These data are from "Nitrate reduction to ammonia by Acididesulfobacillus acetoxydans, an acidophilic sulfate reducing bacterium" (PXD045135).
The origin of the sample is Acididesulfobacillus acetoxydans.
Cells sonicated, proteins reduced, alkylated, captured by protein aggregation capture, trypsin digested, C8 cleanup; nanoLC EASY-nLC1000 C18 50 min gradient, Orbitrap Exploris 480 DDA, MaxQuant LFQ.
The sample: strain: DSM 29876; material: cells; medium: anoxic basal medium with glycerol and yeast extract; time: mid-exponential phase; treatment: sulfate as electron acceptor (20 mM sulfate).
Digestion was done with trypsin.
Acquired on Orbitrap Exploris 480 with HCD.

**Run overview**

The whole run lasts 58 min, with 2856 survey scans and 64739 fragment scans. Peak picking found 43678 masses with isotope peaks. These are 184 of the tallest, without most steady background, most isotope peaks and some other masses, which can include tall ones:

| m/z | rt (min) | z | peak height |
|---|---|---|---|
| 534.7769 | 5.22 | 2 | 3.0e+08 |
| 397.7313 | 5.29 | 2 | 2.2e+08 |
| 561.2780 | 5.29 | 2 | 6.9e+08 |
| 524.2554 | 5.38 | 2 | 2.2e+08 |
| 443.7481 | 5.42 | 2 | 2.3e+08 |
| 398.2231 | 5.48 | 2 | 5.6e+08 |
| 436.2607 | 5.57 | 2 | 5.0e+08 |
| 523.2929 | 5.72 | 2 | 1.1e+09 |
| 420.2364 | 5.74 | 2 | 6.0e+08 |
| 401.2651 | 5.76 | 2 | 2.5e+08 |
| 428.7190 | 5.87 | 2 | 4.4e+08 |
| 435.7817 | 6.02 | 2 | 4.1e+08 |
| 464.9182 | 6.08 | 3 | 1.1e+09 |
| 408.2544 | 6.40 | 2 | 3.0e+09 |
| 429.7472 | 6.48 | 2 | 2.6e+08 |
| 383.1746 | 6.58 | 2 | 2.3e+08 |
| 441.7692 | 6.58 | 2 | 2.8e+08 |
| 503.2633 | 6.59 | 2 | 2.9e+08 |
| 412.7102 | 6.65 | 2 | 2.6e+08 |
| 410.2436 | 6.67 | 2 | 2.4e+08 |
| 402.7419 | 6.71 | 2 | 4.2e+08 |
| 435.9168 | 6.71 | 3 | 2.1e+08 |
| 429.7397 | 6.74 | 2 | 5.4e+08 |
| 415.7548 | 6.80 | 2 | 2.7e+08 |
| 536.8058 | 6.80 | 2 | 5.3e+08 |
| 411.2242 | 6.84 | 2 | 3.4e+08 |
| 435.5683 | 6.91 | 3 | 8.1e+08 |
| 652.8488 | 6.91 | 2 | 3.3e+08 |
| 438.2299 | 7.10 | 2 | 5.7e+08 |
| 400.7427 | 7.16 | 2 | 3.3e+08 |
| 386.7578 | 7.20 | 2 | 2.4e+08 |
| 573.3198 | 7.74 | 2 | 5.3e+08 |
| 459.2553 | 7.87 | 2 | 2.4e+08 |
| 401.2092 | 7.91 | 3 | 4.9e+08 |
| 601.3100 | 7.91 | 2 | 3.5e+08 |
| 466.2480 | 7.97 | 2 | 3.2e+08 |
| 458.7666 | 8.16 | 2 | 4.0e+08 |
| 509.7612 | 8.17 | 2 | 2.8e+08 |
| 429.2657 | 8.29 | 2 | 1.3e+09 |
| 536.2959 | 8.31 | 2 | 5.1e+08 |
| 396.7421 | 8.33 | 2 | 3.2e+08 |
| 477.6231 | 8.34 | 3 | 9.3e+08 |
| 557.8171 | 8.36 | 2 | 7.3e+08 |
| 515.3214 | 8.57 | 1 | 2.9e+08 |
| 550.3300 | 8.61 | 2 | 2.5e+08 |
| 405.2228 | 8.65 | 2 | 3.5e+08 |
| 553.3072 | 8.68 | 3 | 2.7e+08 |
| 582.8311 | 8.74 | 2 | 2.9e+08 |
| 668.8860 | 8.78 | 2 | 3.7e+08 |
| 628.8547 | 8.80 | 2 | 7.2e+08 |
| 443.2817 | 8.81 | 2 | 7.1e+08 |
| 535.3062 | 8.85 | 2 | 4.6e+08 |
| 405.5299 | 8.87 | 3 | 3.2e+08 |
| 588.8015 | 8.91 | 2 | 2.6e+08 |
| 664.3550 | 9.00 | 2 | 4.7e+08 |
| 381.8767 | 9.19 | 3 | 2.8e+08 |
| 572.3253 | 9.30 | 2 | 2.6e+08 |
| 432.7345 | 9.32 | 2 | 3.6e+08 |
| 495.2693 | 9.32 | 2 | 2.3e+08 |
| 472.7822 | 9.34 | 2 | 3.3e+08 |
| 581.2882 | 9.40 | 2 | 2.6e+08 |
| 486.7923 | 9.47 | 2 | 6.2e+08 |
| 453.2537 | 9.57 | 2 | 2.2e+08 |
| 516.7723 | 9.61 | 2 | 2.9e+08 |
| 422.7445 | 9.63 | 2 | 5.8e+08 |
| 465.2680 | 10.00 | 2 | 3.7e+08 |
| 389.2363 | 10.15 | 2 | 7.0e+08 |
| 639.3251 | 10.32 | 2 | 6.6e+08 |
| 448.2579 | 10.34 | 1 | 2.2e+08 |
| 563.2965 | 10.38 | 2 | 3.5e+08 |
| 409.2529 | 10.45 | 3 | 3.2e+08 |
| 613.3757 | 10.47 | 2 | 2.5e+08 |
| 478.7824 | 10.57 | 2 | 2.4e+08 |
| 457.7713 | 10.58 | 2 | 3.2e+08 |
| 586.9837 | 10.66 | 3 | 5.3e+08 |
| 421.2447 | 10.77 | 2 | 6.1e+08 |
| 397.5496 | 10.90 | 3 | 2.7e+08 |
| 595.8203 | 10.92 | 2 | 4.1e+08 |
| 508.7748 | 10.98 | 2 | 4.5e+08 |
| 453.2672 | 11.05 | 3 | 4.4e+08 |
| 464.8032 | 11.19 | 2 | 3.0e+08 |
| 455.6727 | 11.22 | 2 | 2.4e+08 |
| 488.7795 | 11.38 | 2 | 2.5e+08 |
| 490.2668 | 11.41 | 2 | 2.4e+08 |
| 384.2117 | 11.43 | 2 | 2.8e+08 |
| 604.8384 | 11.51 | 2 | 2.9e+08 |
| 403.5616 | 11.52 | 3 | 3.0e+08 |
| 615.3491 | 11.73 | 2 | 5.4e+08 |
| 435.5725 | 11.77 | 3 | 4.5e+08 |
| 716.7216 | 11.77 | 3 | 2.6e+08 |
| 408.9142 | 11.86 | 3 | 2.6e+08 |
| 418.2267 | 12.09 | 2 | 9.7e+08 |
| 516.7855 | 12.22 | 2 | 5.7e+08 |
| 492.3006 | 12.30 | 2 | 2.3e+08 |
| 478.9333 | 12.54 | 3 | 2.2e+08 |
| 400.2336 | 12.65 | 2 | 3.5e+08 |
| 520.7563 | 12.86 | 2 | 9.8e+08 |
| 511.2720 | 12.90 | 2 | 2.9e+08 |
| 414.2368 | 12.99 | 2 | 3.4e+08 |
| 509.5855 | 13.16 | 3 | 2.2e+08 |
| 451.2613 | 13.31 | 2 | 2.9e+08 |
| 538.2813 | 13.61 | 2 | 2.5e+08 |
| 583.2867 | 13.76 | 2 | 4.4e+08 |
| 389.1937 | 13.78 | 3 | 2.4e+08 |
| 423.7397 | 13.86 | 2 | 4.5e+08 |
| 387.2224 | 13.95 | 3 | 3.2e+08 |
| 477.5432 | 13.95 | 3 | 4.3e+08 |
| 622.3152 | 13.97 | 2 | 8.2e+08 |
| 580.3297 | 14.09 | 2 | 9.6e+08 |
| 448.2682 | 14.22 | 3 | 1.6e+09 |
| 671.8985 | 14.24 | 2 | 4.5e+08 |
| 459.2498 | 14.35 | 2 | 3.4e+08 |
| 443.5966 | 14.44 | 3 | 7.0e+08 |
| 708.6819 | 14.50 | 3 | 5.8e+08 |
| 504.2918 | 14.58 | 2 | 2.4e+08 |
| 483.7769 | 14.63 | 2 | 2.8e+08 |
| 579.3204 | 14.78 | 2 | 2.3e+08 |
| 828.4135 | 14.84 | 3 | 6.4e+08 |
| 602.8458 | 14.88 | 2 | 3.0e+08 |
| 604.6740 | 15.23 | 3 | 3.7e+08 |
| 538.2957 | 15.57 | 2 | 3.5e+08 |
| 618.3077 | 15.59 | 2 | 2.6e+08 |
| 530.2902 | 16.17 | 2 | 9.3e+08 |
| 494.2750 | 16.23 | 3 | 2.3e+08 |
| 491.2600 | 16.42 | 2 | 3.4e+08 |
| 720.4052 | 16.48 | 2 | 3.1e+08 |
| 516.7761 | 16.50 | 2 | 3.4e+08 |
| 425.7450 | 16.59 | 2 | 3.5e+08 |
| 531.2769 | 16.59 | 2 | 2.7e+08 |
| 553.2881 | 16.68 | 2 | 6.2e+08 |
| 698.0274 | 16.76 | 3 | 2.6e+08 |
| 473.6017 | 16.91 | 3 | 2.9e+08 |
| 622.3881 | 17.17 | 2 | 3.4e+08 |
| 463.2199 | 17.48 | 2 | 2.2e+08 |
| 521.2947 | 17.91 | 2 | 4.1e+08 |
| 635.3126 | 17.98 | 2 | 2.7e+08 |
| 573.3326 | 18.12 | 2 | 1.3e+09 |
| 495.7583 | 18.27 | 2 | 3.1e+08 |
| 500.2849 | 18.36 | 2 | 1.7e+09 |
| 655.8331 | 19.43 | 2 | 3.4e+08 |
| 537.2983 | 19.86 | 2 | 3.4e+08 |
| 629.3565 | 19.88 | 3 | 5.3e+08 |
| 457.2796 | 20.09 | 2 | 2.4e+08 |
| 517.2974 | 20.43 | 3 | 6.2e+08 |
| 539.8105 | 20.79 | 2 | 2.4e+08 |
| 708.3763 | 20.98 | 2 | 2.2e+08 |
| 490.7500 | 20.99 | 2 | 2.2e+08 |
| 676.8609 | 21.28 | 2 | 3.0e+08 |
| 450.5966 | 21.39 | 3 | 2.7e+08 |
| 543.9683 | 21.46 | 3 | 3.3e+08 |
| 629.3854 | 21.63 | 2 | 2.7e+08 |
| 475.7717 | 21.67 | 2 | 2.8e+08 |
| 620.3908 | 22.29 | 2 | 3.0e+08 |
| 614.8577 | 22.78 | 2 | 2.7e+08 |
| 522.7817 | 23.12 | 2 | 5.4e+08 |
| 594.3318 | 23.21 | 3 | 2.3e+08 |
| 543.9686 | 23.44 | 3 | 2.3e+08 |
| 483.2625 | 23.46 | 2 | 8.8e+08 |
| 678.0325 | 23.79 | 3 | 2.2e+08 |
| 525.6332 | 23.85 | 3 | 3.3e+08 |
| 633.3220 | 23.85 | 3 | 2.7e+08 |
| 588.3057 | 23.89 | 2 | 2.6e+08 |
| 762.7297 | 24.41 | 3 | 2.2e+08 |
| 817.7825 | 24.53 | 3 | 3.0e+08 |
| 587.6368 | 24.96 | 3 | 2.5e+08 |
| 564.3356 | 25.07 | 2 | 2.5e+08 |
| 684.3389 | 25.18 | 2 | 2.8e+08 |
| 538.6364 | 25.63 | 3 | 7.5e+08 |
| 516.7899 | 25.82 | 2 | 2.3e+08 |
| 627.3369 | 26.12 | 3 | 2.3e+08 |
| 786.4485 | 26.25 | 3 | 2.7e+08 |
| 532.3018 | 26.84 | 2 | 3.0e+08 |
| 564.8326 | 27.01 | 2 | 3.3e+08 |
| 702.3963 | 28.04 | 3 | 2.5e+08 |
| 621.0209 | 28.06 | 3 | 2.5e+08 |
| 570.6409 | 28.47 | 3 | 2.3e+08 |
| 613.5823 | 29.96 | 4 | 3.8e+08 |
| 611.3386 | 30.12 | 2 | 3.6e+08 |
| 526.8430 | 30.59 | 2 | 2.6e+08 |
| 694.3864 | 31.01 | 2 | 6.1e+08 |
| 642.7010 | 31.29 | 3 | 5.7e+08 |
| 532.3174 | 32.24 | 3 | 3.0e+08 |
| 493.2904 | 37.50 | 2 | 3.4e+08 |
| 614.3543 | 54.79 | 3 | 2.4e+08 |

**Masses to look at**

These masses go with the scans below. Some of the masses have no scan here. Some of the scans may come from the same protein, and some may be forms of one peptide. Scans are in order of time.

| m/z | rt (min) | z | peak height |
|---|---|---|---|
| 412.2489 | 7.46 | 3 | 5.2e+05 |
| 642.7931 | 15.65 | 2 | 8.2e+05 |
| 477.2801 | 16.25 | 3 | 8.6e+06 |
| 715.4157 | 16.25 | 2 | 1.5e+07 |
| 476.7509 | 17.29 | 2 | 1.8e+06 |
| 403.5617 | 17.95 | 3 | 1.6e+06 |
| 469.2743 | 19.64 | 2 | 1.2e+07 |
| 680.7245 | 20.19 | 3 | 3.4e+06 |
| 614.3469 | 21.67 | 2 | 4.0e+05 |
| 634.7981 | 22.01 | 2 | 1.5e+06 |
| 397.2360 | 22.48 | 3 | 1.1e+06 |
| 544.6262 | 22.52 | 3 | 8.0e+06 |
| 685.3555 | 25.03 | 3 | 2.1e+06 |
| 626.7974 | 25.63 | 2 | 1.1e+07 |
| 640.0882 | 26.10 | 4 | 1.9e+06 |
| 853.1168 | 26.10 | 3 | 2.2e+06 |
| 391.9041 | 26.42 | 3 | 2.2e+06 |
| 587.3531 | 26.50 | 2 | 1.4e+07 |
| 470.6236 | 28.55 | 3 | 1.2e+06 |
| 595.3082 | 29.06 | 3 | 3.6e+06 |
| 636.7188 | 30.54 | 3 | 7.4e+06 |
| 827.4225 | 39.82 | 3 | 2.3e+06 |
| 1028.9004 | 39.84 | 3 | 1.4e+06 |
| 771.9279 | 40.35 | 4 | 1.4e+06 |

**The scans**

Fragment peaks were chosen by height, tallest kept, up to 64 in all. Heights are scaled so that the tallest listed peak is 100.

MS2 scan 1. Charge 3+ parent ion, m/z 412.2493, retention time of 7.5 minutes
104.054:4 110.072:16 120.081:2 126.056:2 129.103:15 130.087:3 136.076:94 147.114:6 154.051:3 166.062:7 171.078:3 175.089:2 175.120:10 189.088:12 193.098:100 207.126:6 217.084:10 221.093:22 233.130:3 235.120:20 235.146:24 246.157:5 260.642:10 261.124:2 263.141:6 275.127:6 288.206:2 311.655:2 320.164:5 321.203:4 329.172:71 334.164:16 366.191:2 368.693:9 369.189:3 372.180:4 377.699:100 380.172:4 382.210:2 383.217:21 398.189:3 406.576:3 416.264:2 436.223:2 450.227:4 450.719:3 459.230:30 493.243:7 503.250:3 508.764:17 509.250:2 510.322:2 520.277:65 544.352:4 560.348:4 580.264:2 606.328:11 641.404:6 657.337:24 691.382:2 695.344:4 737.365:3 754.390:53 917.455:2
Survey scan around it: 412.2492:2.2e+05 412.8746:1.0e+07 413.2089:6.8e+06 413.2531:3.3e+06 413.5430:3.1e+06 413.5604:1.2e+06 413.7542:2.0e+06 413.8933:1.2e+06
Fragment ions: 110.072 -> immonium H; 129.103 -> y1-H2O; 130.087 -> y1-NH3; 147.114 -> y1; 321.203 -> y6²⁺; 366.191 -> b7-NH3²⁺; 406.576 -> precursor-NH3³⁺; 510.322 -> y9²⁺; 544.352 -> y5; 641.404 -> y6; 691.382 -> b6
Potential peptides:
  NTKLHPGQVIK (0.90)
From: G5 domain protein (DEACI_3473, A0A8S0WI00)
Looks chimeric with: GYVYPHHHAR (3+, m/z 412.87): 175.120 -> y1; 221.093 -> b2; 246.157 -> y2; 320.164 -> b3; 383.217 -> y3; 520.277 -> y4; 657.337 -> y5; 754.390 -> y6; 917.455 -> y7

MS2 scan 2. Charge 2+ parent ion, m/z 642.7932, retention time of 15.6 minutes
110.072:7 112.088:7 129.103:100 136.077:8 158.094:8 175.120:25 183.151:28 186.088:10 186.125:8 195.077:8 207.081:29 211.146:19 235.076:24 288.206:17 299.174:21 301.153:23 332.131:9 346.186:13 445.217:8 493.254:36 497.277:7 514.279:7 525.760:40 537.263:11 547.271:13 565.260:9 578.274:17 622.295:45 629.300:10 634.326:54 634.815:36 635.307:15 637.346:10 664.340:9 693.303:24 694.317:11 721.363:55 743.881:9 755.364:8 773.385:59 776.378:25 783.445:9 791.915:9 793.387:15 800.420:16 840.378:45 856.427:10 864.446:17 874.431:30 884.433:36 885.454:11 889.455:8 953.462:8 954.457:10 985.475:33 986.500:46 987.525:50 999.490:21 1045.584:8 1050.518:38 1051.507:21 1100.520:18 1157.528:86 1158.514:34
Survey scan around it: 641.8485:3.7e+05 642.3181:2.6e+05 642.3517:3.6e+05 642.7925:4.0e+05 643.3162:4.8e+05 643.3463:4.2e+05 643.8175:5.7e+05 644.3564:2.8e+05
Fragment ions: 112.088 -> immonium R-NH3; 158.094 -> y1-NH3; 175.120 -> y1; 207.081 -> a2; 235.076 -> b2; 332.131 -> b3; 445.217 -> b4; 514.279 -> y4-CH4SO; 525.760 -> y8²⁺; 578.274 -> y4; 693.303 -> y5; 776.378 -> y6-CH4SO; 840.378 -> y6; 889.455 -> y7-CH4SO; 953.462 -> y7; 1050.518 -> y8
Potential peptides:
  M[Oxidation]SPLFDQM[Oxidation]QR (0.99)
From: Cysteine desulfurase IscS (iscS, A0A8S0WNZ6)
Looks chimeric with: KGDTYVEFGGGR (2+, m/z 643.31): 186.125 -> b2; 301.153 -> b3; 346.186 -> y4; 493.254 -> y5; 664.340 -> b6; 884.433 -> y8; 1157.528 -> y11

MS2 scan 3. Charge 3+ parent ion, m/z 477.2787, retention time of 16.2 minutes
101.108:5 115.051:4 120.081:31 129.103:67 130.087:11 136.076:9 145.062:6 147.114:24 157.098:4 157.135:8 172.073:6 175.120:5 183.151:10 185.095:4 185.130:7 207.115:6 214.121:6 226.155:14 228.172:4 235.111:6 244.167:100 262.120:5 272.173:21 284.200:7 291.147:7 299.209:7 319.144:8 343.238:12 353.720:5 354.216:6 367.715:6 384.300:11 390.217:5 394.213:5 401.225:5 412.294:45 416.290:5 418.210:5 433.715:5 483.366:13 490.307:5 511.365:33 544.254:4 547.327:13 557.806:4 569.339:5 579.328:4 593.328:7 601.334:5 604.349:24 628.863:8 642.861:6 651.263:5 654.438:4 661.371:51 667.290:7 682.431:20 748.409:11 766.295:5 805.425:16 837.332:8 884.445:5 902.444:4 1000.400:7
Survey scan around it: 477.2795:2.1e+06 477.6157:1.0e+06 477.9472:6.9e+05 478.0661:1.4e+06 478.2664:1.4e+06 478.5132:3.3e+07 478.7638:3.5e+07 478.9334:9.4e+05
Fragment ions: 101.108 -> a1; 115.051 -> int. GG; 120.081 -> immonium F; 129.103 -> y1-H2O; 130.087 -> y1-NH3; 145.062 -> int. GS; 147.114 -> y1; 157.135 -> int. AI-CO; 172.073 -> int. NG; 185.130 -> int. AI; 214.121 -> int. VN; 226.155 -> y2-H2O; 228.172 -> b2; 244.167 -> y2; 262.120 -> int. GGF; 284.200 -> int. VAI; 299.209 -> b3; 319.144 -> int. GGGF; 343.238 -> y3; 384.300 -> a4; 394.213 -> y9-H2O²⁺; 412.294 -> b4; 483.366 -> a5; 490.307 -> y4; 511.365 -> b5; 547.327 -> y5; 557.806 -> y12-NH3²⁺; 604.349 -> y6; 642.861 -> y14-NH3²⁺; 654.438 -> a7; 661.371 -> y7; 682.431 -> b7; 748.409 -> y8; 805.425 -> y9; 902.444 -> y10-NH3
Potential peptides:
  KVAIVNGSGGGFVPK (0.99)
From: GTP cyclohydrolase 1 type 2 homolog (DEACI_4038, A0A8S0Y4T4)

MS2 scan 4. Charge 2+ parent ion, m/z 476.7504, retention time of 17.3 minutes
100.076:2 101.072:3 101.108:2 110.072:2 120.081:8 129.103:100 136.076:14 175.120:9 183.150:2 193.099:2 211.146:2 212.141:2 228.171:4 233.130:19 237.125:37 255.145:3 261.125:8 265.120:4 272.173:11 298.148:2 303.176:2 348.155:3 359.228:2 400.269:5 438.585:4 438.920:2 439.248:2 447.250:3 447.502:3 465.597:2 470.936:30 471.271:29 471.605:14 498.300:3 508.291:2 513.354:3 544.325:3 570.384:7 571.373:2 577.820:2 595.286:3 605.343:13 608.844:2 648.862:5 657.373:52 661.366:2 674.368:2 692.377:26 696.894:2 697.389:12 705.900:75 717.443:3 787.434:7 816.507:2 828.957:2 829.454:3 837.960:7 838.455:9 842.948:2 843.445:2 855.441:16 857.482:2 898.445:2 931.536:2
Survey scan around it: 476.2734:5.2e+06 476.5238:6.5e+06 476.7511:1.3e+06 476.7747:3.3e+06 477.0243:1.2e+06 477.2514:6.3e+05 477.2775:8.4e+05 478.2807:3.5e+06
Fragment ions: 136.076 -> immonium Y; 175.120 -> y1; 233.130 -> a2; 261.125 -> b2; 303.176 -> y5²⁺; 348.155 -> b3; 508.291 -> y4; 605.343 -> y5; 674.368 -> y6-H2O; 692.377 -> y6; 855.441 -> y7
Potential peptides:
  PYSPYGLR (0.98)
From: GTP cyclohydrolase 1 type 2 homolog (DEACI_4038, A0A8S0Y4T4)

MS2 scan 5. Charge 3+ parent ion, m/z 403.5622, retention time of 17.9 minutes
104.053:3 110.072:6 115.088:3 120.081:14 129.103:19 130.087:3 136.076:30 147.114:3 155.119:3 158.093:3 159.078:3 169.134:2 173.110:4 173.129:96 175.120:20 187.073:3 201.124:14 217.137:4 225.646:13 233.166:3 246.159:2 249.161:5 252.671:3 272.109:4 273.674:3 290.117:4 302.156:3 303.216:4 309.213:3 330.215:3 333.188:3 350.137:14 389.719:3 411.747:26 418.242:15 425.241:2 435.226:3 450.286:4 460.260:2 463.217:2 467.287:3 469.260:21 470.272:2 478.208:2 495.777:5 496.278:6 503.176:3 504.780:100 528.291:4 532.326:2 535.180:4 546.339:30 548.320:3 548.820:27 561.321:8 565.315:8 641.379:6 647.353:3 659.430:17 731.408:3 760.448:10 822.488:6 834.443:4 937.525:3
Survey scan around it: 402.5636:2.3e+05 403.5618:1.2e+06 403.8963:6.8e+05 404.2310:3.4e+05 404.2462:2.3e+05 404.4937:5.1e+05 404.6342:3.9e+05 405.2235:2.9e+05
Fragment ions: 136.076 -> immonium Y; 158.093 -> y1-NH3; 159.078 -> int. AD-CO; 173.129 -> a2; 175.120 -> y1; 187.073 -> int. AD; 201.124 -> b2; 273.674 -> y4²⁺; 330.215 -> y5²⁺; 350.137 -> int. ADY; 411.747 -> y6²⁺; 418.242 -> y3; 469.260 -> y7²⁺; 495.777 -> y8-H2O²⁺; 504.780 -> y8²⁺; 546.339 -> y4; 561.321 -> y9²⁺; 659.430 -> y5; 822.488 -> y6; 937.525 -> y7
Potential peptides:
  SLADYLKKDR (0.98)
From: GTP cyclohydrolase 1 type 2 homolog (DEACI_4038, A0A8S0Y4T4)

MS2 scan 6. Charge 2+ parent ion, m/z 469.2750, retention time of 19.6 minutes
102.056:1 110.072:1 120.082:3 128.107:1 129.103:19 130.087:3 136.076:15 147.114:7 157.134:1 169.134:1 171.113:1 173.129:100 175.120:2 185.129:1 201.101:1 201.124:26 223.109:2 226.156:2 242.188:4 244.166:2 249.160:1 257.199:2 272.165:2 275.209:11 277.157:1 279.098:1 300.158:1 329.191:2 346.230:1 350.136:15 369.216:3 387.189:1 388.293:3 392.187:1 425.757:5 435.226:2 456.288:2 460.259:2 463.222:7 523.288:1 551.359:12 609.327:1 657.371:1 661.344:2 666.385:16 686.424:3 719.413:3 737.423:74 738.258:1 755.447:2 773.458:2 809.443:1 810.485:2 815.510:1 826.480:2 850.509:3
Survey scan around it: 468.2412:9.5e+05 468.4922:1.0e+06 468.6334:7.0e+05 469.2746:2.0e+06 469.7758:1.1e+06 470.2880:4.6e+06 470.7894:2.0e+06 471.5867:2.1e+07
Relative to scan 5, the neutral mass is about 271.13 Da lighter. The peaks in common include scan 5's b2. Shifted by that mass: scan 5's y3 to 147.114 (y1 here), y4 to 275.209 (y2 here), y5 to 388.293 (y3 here), y6 to 551.359 (y4 here), y7 to 666.385 (y5 here).
Fragment ions: 129.103 -> y1-H2O; 130.087 -> y1-NH3; 136.076 -> immonium Y; 147.114 -> y1; 157.134 -> int. LA-CO; 173.129 -> a2; 185.129 -> int. LA; 201.124 -> b2; 242.188 -> int. LK; 244.166 -> a3; 249.160 -> int. YL-CO; 257.199 -> y2-H2O; 272.165 -> b3; 275.209 -> y2; 277.157 -> int. YL; 279.098 -> int. DY; 300.158 -> int. LAD; 350.136 -> int. ADY; 369.216 -> y6²⁺; 387.189 -> b4; 388.293 -> y3; 392.187 -> int. DYL; 425.757 -> y7²⁺; 463.222 -> int. LADY; 551.359 -> y4; 666.385 -> y5; 719.413 -> y6-H2O; 737.423 -> y6; 850.509 -> y7
Potential peptides:
  SLADYLKK (0.99)
From: GTP cyclohydrolase 1 type 2 homolog (DEACI_4038, A0A8S0Y4T4)

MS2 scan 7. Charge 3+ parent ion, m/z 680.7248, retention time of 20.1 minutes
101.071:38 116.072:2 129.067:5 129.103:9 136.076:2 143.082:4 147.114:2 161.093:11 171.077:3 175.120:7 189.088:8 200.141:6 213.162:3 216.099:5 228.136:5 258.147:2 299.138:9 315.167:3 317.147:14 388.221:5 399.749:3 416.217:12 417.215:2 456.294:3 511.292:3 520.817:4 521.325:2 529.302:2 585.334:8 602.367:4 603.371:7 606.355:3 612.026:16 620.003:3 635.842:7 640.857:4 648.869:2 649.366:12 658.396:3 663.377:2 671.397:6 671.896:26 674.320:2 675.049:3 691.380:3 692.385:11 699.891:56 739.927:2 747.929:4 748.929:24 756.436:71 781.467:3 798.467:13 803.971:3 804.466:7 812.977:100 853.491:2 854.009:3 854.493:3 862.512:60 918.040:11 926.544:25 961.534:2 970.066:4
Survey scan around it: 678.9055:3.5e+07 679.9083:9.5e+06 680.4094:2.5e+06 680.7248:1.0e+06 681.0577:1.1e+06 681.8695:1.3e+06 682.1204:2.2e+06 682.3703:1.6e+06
Fragment ions: 101.071 -> immonium Q; 129.103 -> y1-H2O; 147.114 -> y1; 161.093 -> a2; 171.077 -> b2-H2O; 189.088 -> b2; 200.141 -> y3-NH3²⁺; 213.162 -> int. VL; 216.099 -> int. SQ; 228.136 -> int. QV; 299.138 -> b3-H2O; 315.167 -> int. SQV; 317.147 -> b3; 388.221 -> a4; 399.749 -> y6²⁺; 416.217 -> b4; 456.294 -> y7²⁺; 511.292 -> b5-H2O; 520.817 -> y8²⁺; 529.302 -> b5; 585.334 -> y9²⁺; 640.857 -> y10-NH3²⁺; 649.366 -> y10²⁺; 675.049 -> precursor-NH3³⁺; 691.380 -> y11-NH3²⁺; 699.891 -> y11²⁺; 747.929 -> y12-NH3²⁺; 756.436 -> y12²⁺; 781.467 -> y6-NH3; 803.971 -> y13-H2O²⁺; 804.466 -> y13-NH3²⁺; 812.977 -> y13²⁺; 853.491 -> b8-H2O; 854.009 -> y14-NH3²⁺; 862.512 -> y14²⁺; 918.040 -> y15-NH3²⁺; 926.544 -> y15²⁺; 961.534 -> y16-NH3²⁺; 970.066 -> y16²⁺
Potential peptides:
  TSQVLLTQEELPERIRK (0.99)
From: Cystathionine beta-lyase protein involved in aluminum resistance (DEACI_2612, A0A8S0WZG9)

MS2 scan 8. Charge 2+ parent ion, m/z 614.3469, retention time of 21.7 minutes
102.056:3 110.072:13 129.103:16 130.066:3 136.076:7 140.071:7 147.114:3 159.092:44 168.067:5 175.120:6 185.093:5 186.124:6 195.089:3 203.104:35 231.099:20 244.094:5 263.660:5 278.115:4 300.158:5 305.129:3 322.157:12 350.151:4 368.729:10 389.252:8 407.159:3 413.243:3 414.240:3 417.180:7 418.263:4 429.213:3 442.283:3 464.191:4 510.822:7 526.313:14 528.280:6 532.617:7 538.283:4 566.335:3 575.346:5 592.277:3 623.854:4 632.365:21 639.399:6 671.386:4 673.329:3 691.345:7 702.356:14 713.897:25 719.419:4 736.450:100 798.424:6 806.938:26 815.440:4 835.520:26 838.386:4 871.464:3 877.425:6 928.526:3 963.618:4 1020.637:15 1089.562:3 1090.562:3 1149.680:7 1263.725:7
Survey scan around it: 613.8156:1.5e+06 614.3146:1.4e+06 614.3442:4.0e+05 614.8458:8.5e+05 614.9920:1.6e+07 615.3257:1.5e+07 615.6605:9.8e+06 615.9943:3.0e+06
Fragment ions: 175.120 -> y1; 300.158 -> b3; 413.243 -> b4; 702.356 -> y7; 719.419 -> b7-H2O; 815.440 -> y8; 928.526 -> y9
Potential peptides:
  DAILLPNTSGAR (0.90)
From: Thiazole synthase (thiG, A0A8S0WFF9)
Looks chimeric with: TEWYNEGKVPLHTLR (3+, m/z 614.99): 231.099 -> b2; 389.252 -> y3; 417.180 -> b3; 526.313 -> y4; 639.399 -> y5; 736.450 -> y6; 835.520 -> y7; 963.618 -> y8; 1020.637 -> y9; 1149.680 -> y10; 1263.725 -> y11

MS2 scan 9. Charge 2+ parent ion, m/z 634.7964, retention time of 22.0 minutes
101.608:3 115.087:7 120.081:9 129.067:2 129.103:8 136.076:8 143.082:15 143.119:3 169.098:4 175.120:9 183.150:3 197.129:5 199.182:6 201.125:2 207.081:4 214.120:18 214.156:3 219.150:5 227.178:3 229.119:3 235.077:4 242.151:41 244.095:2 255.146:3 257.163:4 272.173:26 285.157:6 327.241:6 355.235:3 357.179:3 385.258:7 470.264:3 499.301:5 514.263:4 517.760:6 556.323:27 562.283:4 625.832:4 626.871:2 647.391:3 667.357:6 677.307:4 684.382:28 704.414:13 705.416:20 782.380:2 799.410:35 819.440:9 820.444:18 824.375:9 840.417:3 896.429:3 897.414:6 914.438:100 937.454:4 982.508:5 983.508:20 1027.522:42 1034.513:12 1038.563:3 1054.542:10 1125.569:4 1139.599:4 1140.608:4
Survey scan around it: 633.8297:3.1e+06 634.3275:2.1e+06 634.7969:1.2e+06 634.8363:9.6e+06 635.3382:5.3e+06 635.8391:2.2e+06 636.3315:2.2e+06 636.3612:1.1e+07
Against scan 2, the neutral mass is about 15.99 Da lighter. Recurring here: that scan's b2 and y1. Shifted by that mass: that scan's y4 to 562.283, y5 to 677.307, y6 to 824.375, y7 to 937.454, y8 to 1034.513.
Fragment ions: 120.081 -> immonium F; 175.120 -> y1; 207.081 -> a2; 235.077 -> b2; 517.760 -> y8²⁺; 562.283 -> y4; 677.307 -> y5; 824.375 -> y6; 937.454 -> y7; 1034.513 -> y8
Potential peptides:
  M[Oxidation]SPLFDQMQR (0.90)
From: Cysteine desulfurase IscS (iscS, A0A8S0WNZ6)
Looks chimeric with: AAAAYDGPVYLR (2+, m/z 633.83): 143.082 -> b2; 214.120 -> b3; 285.157 -> b4; 647.391 -> y5; 704.414 -> y6; 819.440 -> y7; 982.508 -> y8

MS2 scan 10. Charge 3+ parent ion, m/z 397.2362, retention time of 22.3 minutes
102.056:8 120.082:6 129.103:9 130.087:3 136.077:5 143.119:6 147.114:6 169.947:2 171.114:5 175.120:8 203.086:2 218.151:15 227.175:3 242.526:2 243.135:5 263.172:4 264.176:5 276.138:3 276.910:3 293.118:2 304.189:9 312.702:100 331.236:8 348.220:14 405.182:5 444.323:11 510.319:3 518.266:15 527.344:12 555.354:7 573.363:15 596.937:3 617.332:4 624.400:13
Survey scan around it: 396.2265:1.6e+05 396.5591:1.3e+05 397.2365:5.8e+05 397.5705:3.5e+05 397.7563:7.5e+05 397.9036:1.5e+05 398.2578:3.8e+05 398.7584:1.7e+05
Fragment ions: 102.056 -> immonium E; 129.103 -> y1-H2O; 130.087 -> y1-NH3; 147.114 -> y1; 218.151 -> y2; 276.138 -> b2; 331.236 -> y3; 348.220 -> y9³⁺; 405.182 -> b3; 444.323 -> y4; 518.266 -> b4; 555.354 -> y5-H2O; 573.363 -> y5; 617.332 -> b5
Potential peptides:
  M[Oxidation]KELVELLAK (0.99)
From: RNA-binding protein KhpA (khpA, A0A8S0WQL9)

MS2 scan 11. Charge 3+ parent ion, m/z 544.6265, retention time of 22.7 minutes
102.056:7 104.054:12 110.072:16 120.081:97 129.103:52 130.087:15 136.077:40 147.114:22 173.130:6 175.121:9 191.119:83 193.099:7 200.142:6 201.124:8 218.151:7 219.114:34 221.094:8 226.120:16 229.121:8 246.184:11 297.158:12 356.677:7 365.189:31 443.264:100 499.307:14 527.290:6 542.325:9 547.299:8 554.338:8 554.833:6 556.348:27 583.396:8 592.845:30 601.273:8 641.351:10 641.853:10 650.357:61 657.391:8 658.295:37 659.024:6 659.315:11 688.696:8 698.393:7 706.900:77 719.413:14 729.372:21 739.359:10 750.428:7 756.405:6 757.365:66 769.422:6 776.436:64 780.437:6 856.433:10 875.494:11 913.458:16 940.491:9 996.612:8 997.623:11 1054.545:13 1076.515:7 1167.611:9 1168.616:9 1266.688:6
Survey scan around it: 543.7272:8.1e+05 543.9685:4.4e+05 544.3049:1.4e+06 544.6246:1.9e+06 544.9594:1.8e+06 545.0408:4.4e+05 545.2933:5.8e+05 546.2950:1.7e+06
Fragment ions: 110.072 -> immonium H; 129.103 -> y1-H2O; 130.087 -> y1-NH3; 136.077 -> immonium Y; 147.114 -> y1; 200.142 -> y2-H2O; 201.124 -> y2-NH3; 218.151 -> y2; 226.120 -> b3-H2O; 297.158 -> int. PQA; 443.264 -> y4; 556.348 -> y5; 601.273 -> b6; 658.295 -> b7; 719.413 -> y6; 729.372 -> a8; 739.359 -> b8-H2O; 757.365 -> b8; 776.436 -> y7; 856.433 -> b9; 875.494 -> y8; 913.458 -> b10; 1076.515 -> b11
Potential peptides:
  GSVHGYGVVGYLPQAK (0.99)
From: GTP cyclohydrolase 1 type 2 homolog (DEACI_4038, A0A8S0Y4T4)

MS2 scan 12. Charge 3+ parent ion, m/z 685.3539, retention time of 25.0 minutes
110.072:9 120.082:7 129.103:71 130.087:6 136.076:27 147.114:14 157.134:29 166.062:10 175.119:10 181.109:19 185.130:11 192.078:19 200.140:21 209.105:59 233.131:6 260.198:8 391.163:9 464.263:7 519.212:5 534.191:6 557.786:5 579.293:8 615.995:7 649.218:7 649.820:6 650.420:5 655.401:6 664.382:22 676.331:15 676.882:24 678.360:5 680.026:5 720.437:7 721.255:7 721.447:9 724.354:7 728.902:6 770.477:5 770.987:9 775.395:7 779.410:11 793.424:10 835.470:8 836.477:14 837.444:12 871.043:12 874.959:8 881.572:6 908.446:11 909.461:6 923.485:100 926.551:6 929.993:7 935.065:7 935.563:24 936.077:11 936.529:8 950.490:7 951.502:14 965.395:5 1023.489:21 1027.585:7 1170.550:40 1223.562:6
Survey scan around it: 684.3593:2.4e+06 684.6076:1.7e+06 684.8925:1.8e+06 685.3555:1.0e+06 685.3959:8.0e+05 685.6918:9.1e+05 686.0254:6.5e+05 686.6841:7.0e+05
Fragment ions: 110.072 -> immonium H; 136.076 -> immonium Y; 175.119 -> y1; 181.109 -> a2; 209.105 -> b2; 519.212 -> int. PYEE; 615.995 -> y15³⁺; 655.401 -> y5; 664.382 -> y11²⁺; 728.902 -> y12²⁺; 793.424 -> y13²⁺; 874.959 -> y14²⁺; 881.572 -> y7; 923.485 -> y15²⁺
Potential peptides:
  AHPYEEPAYDLIPLRNR (0.99)
From: GTP cyclohydrolase 1 type 2 homolog (DEACI_4038, A0A8S0Y4T4)
Looks chimeric with: AKFDETVDAAFR (2+, m/z 685.34): 200.140 -> b2; 464.263 -> y4; 579.293 -> y5; 678.360 -> y6; 779.410 -> y7; 908.446 -> y8; 1170.550 -> y10

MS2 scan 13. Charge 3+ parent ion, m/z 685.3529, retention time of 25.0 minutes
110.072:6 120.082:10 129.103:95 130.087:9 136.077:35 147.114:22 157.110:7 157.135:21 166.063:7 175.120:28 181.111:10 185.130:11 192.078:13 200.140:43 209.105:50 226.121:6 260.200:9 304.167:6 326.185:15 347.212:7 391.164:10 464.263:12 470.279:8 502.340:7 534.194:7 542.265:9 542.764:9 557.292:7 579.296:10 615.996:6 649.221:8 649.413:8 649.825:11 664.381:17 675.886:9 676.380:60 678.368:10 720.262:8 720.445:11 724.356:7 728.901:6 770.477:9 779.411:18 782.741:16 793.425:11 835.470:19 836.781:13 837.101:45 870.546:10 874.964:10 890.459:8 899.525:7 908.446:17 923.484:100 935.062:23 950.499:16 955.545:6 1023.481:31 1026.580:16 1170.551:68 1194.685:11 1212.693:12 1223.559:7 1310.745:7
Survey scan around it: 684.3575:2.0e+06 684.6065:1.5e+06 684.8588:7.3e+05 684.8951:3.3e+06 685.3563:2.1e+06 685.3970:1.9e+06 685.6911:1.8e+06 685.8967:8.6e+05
The same precursor as scan 12 and at about the same time. The peaks in common include scan 12's b2, y1, y11²⁺, y12²⁺, y13²⁺, y14²⁺, y15²⁺ and y15³⁺.
Fragment ions: 110.072 -> immonium H; 136.077 -> immonium Y; 157.110 -> y1-H2O; 175.120 -> y1; 181.111 -> a2; 209.105 -> b2; 615.996 -> y15³⁺; 664.381 -> y11²⁺; 728.901 -> y12²⁺; 793.425 -> y13²⁺; 874.964 -> y14²⁺; 923.484 -> y15²⁺; 1212.693 -> y10-H2O
Potential peptides:
  AHPYEEPAYDLIPLRNR (0.90)
From: GTP cyclohydrolase 1 type 2 homolog (DEACI_4038, A0A8S0Y4T4)
Looks chimeric with: AKFDETVDAAFR (2+, m/z 685.34): 200.140 -> b2; 347.212 -> b3; 464.263 -> y4; 579.296 -> y5; 779.411 -> y7; 1023.481 -> y9; 1170.551 -> y10

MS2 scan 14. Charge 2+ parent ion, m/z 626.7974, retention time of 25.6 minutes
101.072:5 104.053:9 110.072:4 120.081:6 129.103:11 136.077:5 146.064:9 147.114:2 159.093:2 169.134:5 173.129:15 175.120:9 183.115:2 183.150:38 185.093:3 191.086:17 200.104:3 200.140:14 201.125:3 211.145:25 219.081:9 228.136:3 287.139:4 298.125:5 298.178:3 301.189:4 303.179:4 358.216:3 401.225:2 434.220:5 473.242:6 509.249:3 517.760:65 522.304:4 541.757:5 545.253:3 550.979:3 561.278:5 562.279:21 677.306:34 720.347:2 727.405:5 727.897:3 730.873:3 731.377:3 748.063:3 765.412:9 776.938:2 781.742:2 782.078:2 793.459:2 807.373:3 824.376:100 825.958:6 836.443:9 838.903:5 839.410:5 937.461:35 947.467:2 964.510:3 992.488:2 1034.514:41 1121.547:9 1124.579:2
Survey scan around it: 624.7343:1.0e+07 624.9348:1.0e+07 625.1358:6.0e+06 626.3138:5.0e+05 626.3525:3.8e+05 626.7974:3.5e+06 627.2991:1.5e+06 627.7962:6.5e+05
Compared with scan 9, the neutral mass is about 16.00 Da lighter. Shared peaks include that scan's y1, y4, y5, y6, y7, y8 and y8²⁺. Shifted by that mass: that scan's b2 to 219.081.
Fragment ions: 101.072 -> immonium Q; 104.053 -> immonium M; 120.081 -> immonium F; 175.120 -> y1; 183.150 -> int. PL-CO; 185.093 -> int. SP; 191.086 -> a2; 211.145 -> int. PL; 219.081 -> b2; 298.125 -> b3-H2O; 298.178 -> int. SPL; 303.179 -> y2; 358.216 -> int. PLF; 434.220 -> y3; 473.242 -> int. PLFD; 509.249 -> y8-NH3²⁺; 517.760 -> y8²⁺; 545.253 -> y4-NH3; 561.278 -> y9²⁺; 562.279 -> y4; 677.306 -> y5; 824.376 -> y6; 937.461 -> y7; 1034.514 -> y8; 1121.547 -> y9
Potential peptides:
  MSPLFDQMQR (0.99)
From: Cysteine desulfurase IscS (iscS, A0A8S0WNZ6)

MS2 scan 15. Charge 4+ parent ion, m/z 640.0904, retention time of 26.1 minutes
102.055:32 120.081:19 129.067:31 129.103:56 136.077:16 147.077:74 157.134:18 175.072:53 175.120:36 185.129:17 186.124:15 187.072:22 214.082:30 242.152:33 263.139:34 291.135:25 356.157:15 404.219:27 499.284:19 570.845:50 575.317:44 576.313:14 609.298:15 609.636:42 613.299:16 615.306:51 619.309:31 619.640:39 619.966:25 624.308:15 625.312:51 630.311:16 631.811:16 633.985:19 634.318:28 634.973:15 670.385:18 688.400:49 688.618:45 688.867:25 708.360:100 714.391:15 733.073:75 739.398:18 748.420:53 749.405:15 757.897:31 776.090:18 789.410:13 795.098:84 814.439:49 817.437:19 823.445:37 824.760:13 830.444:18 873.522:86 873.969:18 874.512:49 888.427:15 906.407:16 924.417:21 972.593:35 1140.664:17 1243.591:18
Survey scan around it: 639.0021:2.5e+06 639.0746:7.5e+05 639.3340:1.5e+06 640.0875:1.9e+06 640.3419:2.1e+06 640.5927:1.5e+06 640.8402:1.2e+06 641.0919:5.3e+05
Fragment ions: 102.055 -> immonium E; 120.081 -> immonium F; 147.077 -> a2; 175.072 -> b2; 175.120 -> y1; 186.124 -> y3-H2O²⁺; 214.082 -> b3-H2O; 356.157 -> int. PGSN; 499.284 -> y15³⁺; 570.845 -> y11²⁺; 575.317 -> y5; 670.385 -> y19³⁺; 688.400 -> y6; 733.073 -> y21³⁺; 748.420 -> y15²⁺; 776.090 -> y22³⁺; 795.098 -> y23³⁺; 873.522 -> y8; 972.593 -> y9; 1140.664 -> y11
Potential peptides:
  SSGEGMFRPLPGSNPAVGKIGELTR (0.90)
From: GTP cyclohydrolase 1 type 2 homolog (DEACI_4038, A0A8S0Y4T4)

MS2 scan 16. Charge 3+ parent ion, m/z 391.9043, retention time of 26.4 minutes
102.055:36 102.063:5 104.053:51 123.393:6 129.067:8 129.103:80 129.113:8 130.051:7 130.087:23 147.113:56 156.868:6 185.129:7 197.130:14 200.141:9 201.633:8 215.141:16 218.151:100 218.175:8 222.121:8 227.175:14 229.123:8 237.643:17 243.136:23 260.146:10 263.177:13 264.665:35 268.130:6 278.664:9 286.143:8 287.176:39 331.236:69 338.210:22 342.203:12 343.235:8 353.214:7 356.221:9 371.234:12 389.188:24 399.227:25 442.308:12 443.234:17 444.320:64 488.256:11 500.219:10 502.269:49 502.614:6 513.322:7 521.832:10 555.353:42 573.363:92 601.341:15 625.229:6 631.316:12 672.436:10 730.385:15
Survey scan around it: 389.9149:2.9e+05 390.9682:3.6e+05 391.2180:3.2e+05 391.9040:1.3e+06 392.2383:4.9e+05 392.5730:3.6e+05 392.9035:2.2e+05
Compared with scan 10, the neutral mass is about 16.00 Da lighter. The peaks in common include scan 10's y1, y2, y3, y4 and y5. Moved by the same mass: that scan's b2 to 260.146, b3 to 389.188, b4 to 502.269, b5 to 601.341.
Fragment ions: 102.055 -> immonium E; 104.053 -> immonium M; 129.103 -> y1-H2O; 130.087 -> y1-NH3; 147.113 -> y1; 185.129 -> int. LA; 200.141 -> y2-H2O; 215.141 -> int. EL-CO; 218.151 -> y2; 227.175 -> int. LL; 243.136 -> int. EL; 260.146 -> b2; 331.236 -> y3; 338.210 -> int. ELL-H2O; 342.203 -> int. ELV; 356.221 -> int. ELL; 389.188 -> b3; 444.320 -> y4; 502.269 -> b4; 513.322 -> y9-NH3²⁺; 521.832 -> y9²⁺; 555.353 -> y5-H2O; 573.363 -> y5; 601.341 -> b5; 672.436 -> y6; 730.385 -> b6
Potential peptides:
  MKELVELLAK (0.99)
From: RNA-binding protein KhpA (khpA, A0A8S0WQL9)

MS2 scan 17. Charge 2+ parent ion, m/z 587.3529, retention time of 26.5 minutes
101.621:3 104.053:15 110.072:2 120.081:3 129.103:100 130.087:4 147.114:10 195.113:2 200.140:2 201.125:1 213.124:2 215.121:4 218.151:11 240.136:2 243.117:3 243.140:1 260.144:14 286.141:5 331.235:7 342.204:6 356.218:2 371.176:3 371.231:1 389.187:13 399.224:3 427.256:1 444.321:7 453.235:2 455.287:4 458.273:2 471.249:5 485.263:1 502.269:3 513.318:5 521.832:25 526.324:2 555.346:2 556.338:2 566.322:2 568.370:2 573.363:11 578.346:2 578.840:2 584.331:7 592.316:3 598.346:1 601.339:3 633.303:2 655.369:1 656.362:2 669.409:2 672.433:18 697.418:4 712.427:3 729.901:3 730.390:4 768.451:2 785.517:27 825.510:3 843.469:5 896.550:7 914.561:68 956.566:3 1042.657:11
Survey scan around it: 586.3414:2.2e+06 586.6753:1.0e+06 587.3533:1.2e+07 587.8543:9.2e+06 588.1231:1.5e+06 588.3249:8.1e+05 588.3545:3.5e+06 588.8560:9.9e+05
Same neutral mass as scan 16, at another charge and at about the same time. Recurring here: that scan's b6, y1, y2, y3, y4, y5, y6 and y9²⁺.
Fragment ions: 104.053 -> immonium M; 129.103 -> y1-H2O; 130.087 -> y1-NH3; 147.114 -> y1; 200.140 -> y2-H2O; 201.125 -> y2-NH3; 218.151 -> y2; 243.117 -> b2-NH3; 260.144 -> b2; 331.235 -> y3; 342.204 -> int. ELV; 356.218 -> int. ELL; 371.176 -> b3-H2O; 371.231 -> int. KEL; 389.187 -> b3; 427.256 -> int. ELLA; 444.321 -> y4; 455.287 -> int. LVEL; 471.249 -> int. ELVE; 502.269 -> b4; 513.318 -> y9-NH3²⁺; 521.832 -> y9²⁺; 556.338 -> y5-NH3; 573.363 -> y5; 578.346 -> precursor-H2O²⁺; 578.840 -> precursor-NH3²⁺; 601.339 -> b5; 672.433 -> y6; 730.390 -> b6; 785.517 -> y7; 843.469 -> b7; 896.550 -> y8-H2O; 914.561 -> y8; 1042.657 -> y9
Potential peptides:
  MKELVELLAK (0.99)
From: RNA-binding protein KhpA (khpA, A0A8S0WQL9)

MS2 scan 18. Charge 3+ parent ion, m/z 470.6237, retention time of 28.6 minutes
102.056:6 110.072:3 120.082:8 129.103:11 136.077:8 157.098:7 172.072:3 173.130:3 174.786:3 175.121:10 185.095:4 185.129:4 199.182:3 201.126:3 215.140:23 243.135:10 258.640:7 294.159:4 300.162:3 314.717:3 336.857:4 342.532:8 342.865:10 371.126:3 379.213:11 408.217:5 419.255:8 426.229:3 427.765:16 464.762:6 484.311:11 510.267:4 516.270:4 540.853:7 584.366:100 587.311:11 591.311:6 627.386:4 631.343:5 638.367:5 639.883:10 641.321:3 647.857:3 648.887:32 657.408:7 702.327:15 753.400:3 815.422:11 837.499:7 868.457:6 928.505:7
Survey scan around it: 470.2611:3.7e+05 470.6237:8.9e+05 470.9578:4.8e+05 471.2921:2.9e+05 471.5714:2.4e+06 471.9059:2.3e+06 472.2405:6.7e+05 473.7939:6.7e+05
Fragment ions: 102.056 -> immonium E; 175.121 -> y1; 185.129 -> int. LA; 215.140 -> a2; 243.135 -> b2; 314.717 -> y5²⁺; 419.255 -> y7-NH3²⁺; 427.765 -> y7²⁺; 484.311 -> y8²⁺; 540.853 -> y9²⁺; 584.366 -> y10²⁺; 639.883 -> y11-H2O²⁺; 648.887 -> y11²⁺; 837.499 -> y7-NH3
Potential peptides:
  LESILPERLLAR (0.99)
From: GTP cyclohydrolase 1 type 2 homolog (DEACI_4038, A0A8S0Y4T4)

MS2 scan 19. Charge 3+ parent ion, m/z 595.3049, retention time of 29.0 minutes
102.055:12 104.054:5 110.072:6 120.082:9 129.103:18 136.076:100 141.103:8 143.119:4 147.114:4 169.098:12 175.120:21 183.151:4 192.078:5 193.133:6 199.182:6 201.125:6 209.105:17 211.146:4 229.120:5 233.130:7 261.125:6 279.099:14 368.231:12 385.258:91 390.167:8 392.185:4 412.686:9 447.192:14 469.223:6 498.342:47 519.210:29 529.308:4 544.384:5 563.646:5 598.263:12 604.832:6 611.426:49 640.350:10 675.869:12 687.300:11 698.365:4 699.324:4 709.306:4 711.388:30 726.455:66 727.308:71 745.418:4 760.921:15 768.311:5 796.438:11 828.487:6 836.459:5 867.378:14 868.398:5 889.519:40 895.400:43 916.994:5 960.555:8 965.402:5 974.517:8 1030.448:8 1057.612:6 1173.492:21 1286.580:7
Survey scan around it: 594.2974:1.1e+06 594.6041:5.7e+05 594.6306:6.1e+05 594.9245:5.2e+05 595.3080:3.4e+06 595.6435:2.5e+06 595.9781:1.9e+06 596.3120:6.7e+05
Relative to scan 13, the neutral mass is about 270.14 Da lighter. Recurring here: scan 13's b2 and y1. Moved by the same mass, divided by the ion's charge: scan 13's y11²⁺ to 529.308 (y9²⁺ here).
Fragment ions: 102.055 -> immonium E; 110.072 -> immonium H; 136.076 -> immonium Y; 141.103 -> int. PA-CO; 169.098 -> int. PA; 175.120 -> y1; 183.151 -> int. IP-CO; 193.133 -> y3²⁺; 201.125 -> int. DL-CO; 209.105 -> b2; 211.146 -> int. IP; 229.120 -> int. DL; 233.130 -> int. PY-CO; 261.125 -> int. PY; 279.099 -> int. YD; 368.231 -> y3-NH3; 385.258 -> y3; 390.167 -> int. PYE; 392.185 -> int. YDL; 412.686 -> b7²⁺; 447.192 -> int. PAYD; 469.223 -> b4; 498.342 -> y4; 519.210 -> int. PYEE; 529.308 -> y9²⁺; 598.263 -> b5; 611.426 -> y5; 687.300 -> int. PYEEPA; 726.455 -> y6; 727.308 -> b6; 889.519 -> y7; 895.400 -> b8; 960.555 -> y8; 1057.612 -> y9; 1173.492 -> b10; 1286.580 -> b11
Potential peptides:
  AHPYEEPAYDLIPLR (0.90)
From: GTP cyclohydrolase 1 type 2 homolog (DEACI_4038, A0A8S0Y4T4)

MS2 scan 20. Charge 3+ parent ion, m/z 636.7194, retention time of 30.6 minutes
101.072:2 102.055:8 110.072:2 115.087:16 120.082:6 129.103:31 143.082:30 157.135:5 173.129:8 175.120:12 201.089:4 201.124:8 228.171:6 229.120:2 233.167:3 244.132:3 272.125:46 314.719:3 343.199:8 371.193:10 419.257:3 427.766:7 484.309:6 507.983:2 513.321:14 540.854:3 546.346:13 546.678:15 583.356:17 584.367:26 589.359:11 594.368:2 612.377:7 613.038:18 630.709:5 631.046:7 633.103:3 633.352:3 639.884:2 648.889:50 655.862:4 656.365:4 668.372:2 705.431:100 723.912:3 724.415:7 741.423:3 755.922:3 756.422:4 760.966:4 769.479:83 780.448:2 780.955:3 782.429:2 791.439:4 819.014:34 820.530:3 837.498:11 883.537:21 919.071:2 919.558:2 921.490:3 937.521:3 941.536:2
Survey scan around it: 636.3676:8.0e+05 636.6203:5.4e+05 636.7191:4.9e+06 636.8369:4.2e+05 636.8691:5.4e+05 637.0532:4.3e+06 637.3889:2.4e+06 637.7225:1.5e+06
Relative to scan 18, the neutral mass is about 498.29 Da heavier. Recurring here: scan 18's y1, y5²⁺, y7²⁺, y8²⁺, y9²⁺, y10²⁺ and y11²⁺. Shifted by that mass: scan 18's b2 to 741.423 (b7 here).
Fragment ions: 102.055 -> immonium E; 115.087 -> a2; 143.082 -> b2; 173.129 -> int. SI-CO; 175.120 -> y1; 201.089 -> int. AE; 201.124 -> int. SI; 228.171 -> int. VK; 229.120 -> int. EV; 244.132 -> a3; 272.125 -> b3; 314.719 -> y5²⁺; 343.199 -> a4; 371.193 -> b4; 419.257 -> y7-NH3²⁺; 427.766 -> y7²⁺; 484.309 -> y8²⁺; 540.854 -> y9²⁺; 546.346 -> y14³⁺; 546.678 -> y14³⁺ M+1; 584.367 -> y10²⁺; 589.359 -> y15³⁺; 594.368 -> b6-H2O; 612.377 -> b6; 613.038 -> y16³⁺; 630.709 -> precursor-H2O³⁺; 631.046 -> precursor-NH3³⁺; 639.884 -> y11-H2O²⁺; 648.889 -> y11²⁺; 705.431 -> y12²⁺; 741.423 -> b7; 760.966 -> y13-NH3²⁺; 769.479 -> y13²⁺; 819.014 -> y14²⁺; 837.498 -> y7-NH3; 883.537 -> y15²⁺; 941.536 -> b9
Potential peptides:
  AAEVKLESILPERLLAR (0.99)
From: GTP cyclohydrolase 1 type 2 homolog (DEACI_4038, A0A8S0Y4T4)

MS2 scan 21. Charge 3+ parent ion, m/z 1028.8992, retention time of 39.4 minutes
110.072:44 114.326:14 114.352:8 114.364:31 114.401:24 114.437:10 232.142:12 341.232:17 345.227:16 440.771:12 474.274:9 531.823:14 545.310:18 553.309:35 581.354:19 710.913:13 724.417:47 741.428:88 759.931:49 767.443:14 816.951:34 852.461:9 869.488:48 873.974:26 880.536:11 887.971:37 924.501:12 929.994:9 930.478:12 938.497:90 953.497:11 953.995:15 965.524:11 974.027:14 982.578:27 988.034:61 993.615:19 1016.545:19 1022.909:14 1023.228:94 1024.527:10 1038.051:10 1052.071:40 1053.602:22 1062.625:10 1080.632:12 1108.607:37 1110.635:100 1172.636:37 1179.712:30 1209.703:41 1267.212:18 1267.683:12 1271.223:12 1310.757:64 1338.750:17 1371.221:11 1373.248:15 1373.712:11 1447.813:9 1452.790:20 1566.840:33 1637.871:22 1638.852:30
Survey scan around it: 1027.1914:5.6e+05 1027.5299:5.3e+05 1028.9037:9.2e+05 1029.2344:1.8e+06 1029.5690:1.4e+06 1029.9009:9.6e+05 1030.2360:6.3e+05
Fragment ions: 110.072 -> immonium H; 232.142 -> y2; 341.232 -> b3; 345.227 -> y3; 440.771 -> b8²⁺; 474.274 -> y4; 531.823 -> b10-H2O²⁺; 545.310 -> y5; 553.309 -> b5; 581.354 -> b11-H2O²⁺; 724.417 -> b13²⁺; 741.428 -> y7; 759.931 -> b14²⁺; 767.443 -> b7; 816.951 -> b15²⁺; 852.461 -> y8-NH3; 869.488 -> y8; 873.974 -> b16²⁺; 880.536 -> b8; 887.971 -> y17²⁺; 929.994 -> b17-NH3²⁺; 938.497 -> b17²⁺; 953.497 -> y18²⁺; 953.995 -> y18²⁺ M+1; 982.578 -> y9; 988.034 -> b18²⁺; 993.615 -> b9; 1016.545 -> b19²⁺; 1022.909 -> precursor-H2O³⁺; 1023.228 -> precursor-NH3³⁺; 1052.071 -> b20²⁺; 1053.602 -> y10; 1062.625 -> b10-H2O; 1080.632 -> b10; 1108.607 -> b21²⁺; 1110.635 -> y11; 1172.636 -> b22²⁺; 1179.712 -> b11; 1209.703 -> y12; 1310.757 -> b12; 1338.750 -> y13; 1447.813 -> b13; 1452.790 -> y14; 1566.840 -> y15; 1637.871 -> y16
Potential peptides:
  AIRPDTILLSVMHANNEVGAIQPVAEIGR (0.99)
From: Cysteine desulfurase IscS (iscS, A0A8S0WNZ6)

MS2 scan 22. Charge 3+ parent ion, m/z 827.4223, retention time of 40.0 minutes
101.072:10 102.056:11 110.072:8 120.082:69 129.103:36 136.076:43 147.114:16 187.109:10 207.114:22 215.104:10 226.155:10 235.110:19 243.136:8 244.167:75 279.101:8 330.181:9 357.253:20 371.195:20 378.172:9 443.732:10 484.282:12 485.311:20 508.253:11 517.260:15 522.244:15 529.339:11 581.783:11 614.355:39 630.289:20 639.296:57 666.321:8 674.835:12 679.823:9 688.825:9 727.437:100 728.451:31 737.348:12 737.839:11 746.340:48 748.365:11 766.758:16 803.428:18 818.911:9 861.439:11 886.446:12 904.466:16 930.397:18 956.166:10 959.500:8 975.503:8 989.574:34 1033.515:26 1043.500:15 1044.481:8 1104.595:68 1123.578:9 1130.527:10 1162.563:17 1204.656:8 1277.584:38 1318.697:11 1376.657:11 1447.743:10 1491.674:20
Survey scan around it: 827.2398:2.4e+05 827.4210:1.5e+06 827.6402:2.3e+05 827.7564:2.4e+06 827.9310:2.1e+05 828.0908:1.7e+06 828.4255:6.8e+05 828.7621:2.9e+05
Fragment ions: 101.072 -> immonium Q; 102.056 -> immonium E; 120.082 -> immonium F; 129.103 -> y1-H2O; 136.076 -> immonium Y; 147.114 -> y1; 187.109 -> int. DV-CO; 207.114 -> a2; 215.104 -> int. DV; 226.155 -> y2-H2O; 235.110 -> b2; 243.136 -> int. LE; 244.167 -> y2; 279.101 -> int. DY; 330.181 -> b3-H2O; 357.253 -> y3; 371.195 -> int. LEQ; 443.732 -> b8-H2O²⁺; 484.282 -> int. LEQL; 485.311 -> y4; 508.253 -> b9-H2O²⁺; 517.260 -> b9²⁺; 581.783 -> b10²⁺; 614.355 -> y5; 630.289 -> b11-H2O²⁺; 639.296 -> b11²⁺; 679.823 -> b12-H2O²⁺; 688.825 -> b12²⁺; 727.437 -> y6; 737.348 -> b13-H2O²⁺; 737.839 -> b13-NH3²⁺; 746.340 -> b13²⁺; 803.428 -> b7; 904.466 -> b8; 989.574 -> y8; 1033.515 -> b9; 1104.595 -> y9; 1123.578 -> y19²⁺; 1162.563 -> b10; 1277.584 -> b11; 1318.697 -> y11; 1376.657 -> b12; 1447.743 -> y12; 1491.674 -> b13
Potential peptides:
  FSLGRQNTEEDVDYVLEQLPK (0.99)
From: Cysteine desulfurase IscS (iscS, A0A8S0WNZ6)

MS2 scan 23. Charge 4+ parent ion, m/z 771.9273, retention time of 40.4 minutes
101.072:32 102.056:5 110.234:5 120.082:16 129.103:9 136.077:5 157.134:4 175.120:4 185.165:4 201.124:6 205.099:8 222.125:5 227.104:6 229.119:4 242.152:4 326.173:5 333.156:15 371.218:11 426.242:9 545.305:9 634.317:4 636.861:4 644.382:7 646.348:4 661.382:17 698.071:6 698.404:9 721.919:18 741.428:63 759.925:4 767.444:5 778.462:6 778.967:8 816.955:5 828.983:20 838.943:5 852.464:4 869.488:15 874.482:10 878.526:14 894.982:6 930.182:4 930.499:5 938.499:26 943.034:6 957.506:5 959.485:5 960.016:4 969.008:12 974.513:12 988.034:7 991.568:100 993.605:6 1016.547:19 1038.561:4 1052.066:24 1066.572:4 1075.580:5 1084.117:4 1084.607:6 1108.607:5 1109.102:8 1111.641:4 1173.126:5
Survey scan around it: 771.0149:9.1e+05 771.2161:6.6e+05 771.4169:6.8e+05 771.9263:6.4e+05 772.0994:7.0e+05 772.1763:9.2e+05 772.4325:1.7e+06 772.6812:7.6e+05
The same neutral mass as scan 21, in a different charge state. The peaks in common include that scan's b17²⁺, b18²⁺, b19²⁺, b20²⁺, b21²⁺, y5, y7 and y8.
Fragment ions: 101.072 -> immonium Q; 102.056 -> immonium E; 157.134 -> a2; 175.120 -> y1; 242.152 -> int. GAI; 371.218 -> y7²⁺; 426.242 -> y8-H2O²⁺; 545.305 -> y5; 644.382 -> y6; 741.428 -> y7; 759.925 -> b14²⁺; 767.444 -> b7; 816.955 -> b15²⁺; 852.464 -> y8-NH3; 869.488 -> y8; 938.499 -> b17²⁺; 988.034 -> b18²⁺; 993.605 -> b9; 1016.547 -> b19²⁺; 1052.066 -> b20²⁺; 1108.607 -> b21²⁺; 1109.102 -> b21²⁺ M+1
Potential peptides:
  AIRPDTILLSVMHANNEVGAIQPVAEIGR (0.90)
From: Cysteine desulfurase IscS (iscS, A0A8S0WNZ6)

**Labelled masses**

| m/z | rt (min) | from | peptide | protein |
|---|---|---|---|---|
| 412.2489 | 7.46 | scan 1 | NTKLHPGQVIK | G5 domain protein (A0A8S0WI00) |
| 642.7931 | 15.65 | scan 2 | M[Oxidation]SPLFDQM[Oxidation]QR | iscS |
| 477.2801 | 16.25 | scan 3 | KVAIVNGSGGGFVPK | GTP cyclohydrolase 1 type 2 homolog (A0A8S0Y4T4) |
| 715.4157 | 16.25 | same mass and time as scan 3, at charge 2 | KVAIVNGSGGGFVPK | GTP cyclohydrolase 1 type 2 homolog (A0A8S0Y4T4) |
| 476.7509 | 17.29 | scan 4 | PYSPYGLR | GTP cyclohydrolase 1 type 2 homolog (A0A8S0Y4T4) |
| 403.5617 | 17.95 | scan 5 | SLADYLKKDR | GTP cyclohydrolase 1 type 2 homolog (A0A8S0Y4T4) |
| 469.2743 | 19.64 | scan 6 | SLADYLKK | GTP cyclohydrolase 1 type 2 homolog (A0A8S0Y4T4) |
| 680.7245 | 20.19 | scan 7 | TSQVLLTQEELPERIRK | Cystathionine beta-lyase protein involved in aluminum resistance (A0A8S0WZG9) |
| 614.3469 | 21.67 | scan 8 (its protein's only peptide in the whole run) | DAILLPNTSGAR | thiG (rests on one peptide) |
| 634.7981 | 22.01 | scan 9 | M[Oxidation]SPLFDQMQR | iscS |
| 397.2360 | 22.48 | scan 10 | M[Oxidation]KELVELLAK | khpA |
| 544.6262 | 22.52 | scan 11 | GSVHGYGVVGYLPQAK | GTP cyclohydrolase 1 type 2 homolog (A0A8S0Y4T4) |
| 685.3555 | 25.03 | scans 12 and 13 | AHPYEEPAYDLIPLRNR | GTP cyclohydrolase 1 type 2 homolog (A0A8S0Y4T4) |
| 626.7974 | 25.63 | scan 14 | MSPLFDQMQR | iscS |
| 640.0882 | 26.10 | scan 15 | SSGEGMFRPLPGSNPAVGKIGELTR | GTP cyclohydrolase 1 type 2 homolog (A0A8S0Y4T4) |
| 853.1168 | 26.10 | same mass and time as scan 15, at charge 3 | SSGEGMFRPLPGSNPAVGKIGELTR | GTP cyclohydrolase 1 type 2 homolog (A0A8S0Y4T4) |
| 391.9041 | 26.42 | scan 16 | MKELVELLAK | khpA |
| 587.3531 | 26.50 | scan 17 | MKELVELLAK | khpA |
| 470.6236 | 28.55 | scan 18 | LESILPERLLAR | GTP cyclohydrolase 1 type 2 homolog (A0A8S0Y4T4) |
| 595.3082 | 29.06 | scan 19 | AHPYEEPAYDLIPLR | GTP cyclohydrolase 1 type 2 homolog (A0A8S0Y4T4) |
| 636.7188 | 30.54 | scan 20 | AAEVKLESILPERLLAR | GTP cyclohydrolase 1 type 2 homolog (A0A8S0Y4T4) |
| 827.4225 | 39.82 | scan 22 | FSLGRQNTEEDVDYVLEQLPK | iscS |
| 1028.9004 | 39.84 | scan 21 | AIRPDTILLSVMHANNEVGAIQPVAEIGR | iscS |
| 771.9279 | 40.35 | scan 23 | AIRPDTILLSVMHANNEVGAIQPVAEIGR | iscS |

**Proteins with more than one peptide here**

- Scans 2, 9, 14, 21, 22 and 23: 3 peptides of Cysteine desulfurase IscS (iscS, A0A8S0WNZ6). These scans cover residues 136-164, 353-373 and 381-390 of its 395 residues.
- Scans 3, 4, 5, 6, 11, 12, 13, 15, 18, 19 and 20: 10 peptides of GTP cyclohydrolase 1 type 2 homolog (DEACI_4038, A0A8S0Y4T4). These scans cover residues 179-220, 228-260, 284-291, 302-316 and 360-369 of its 388 residues.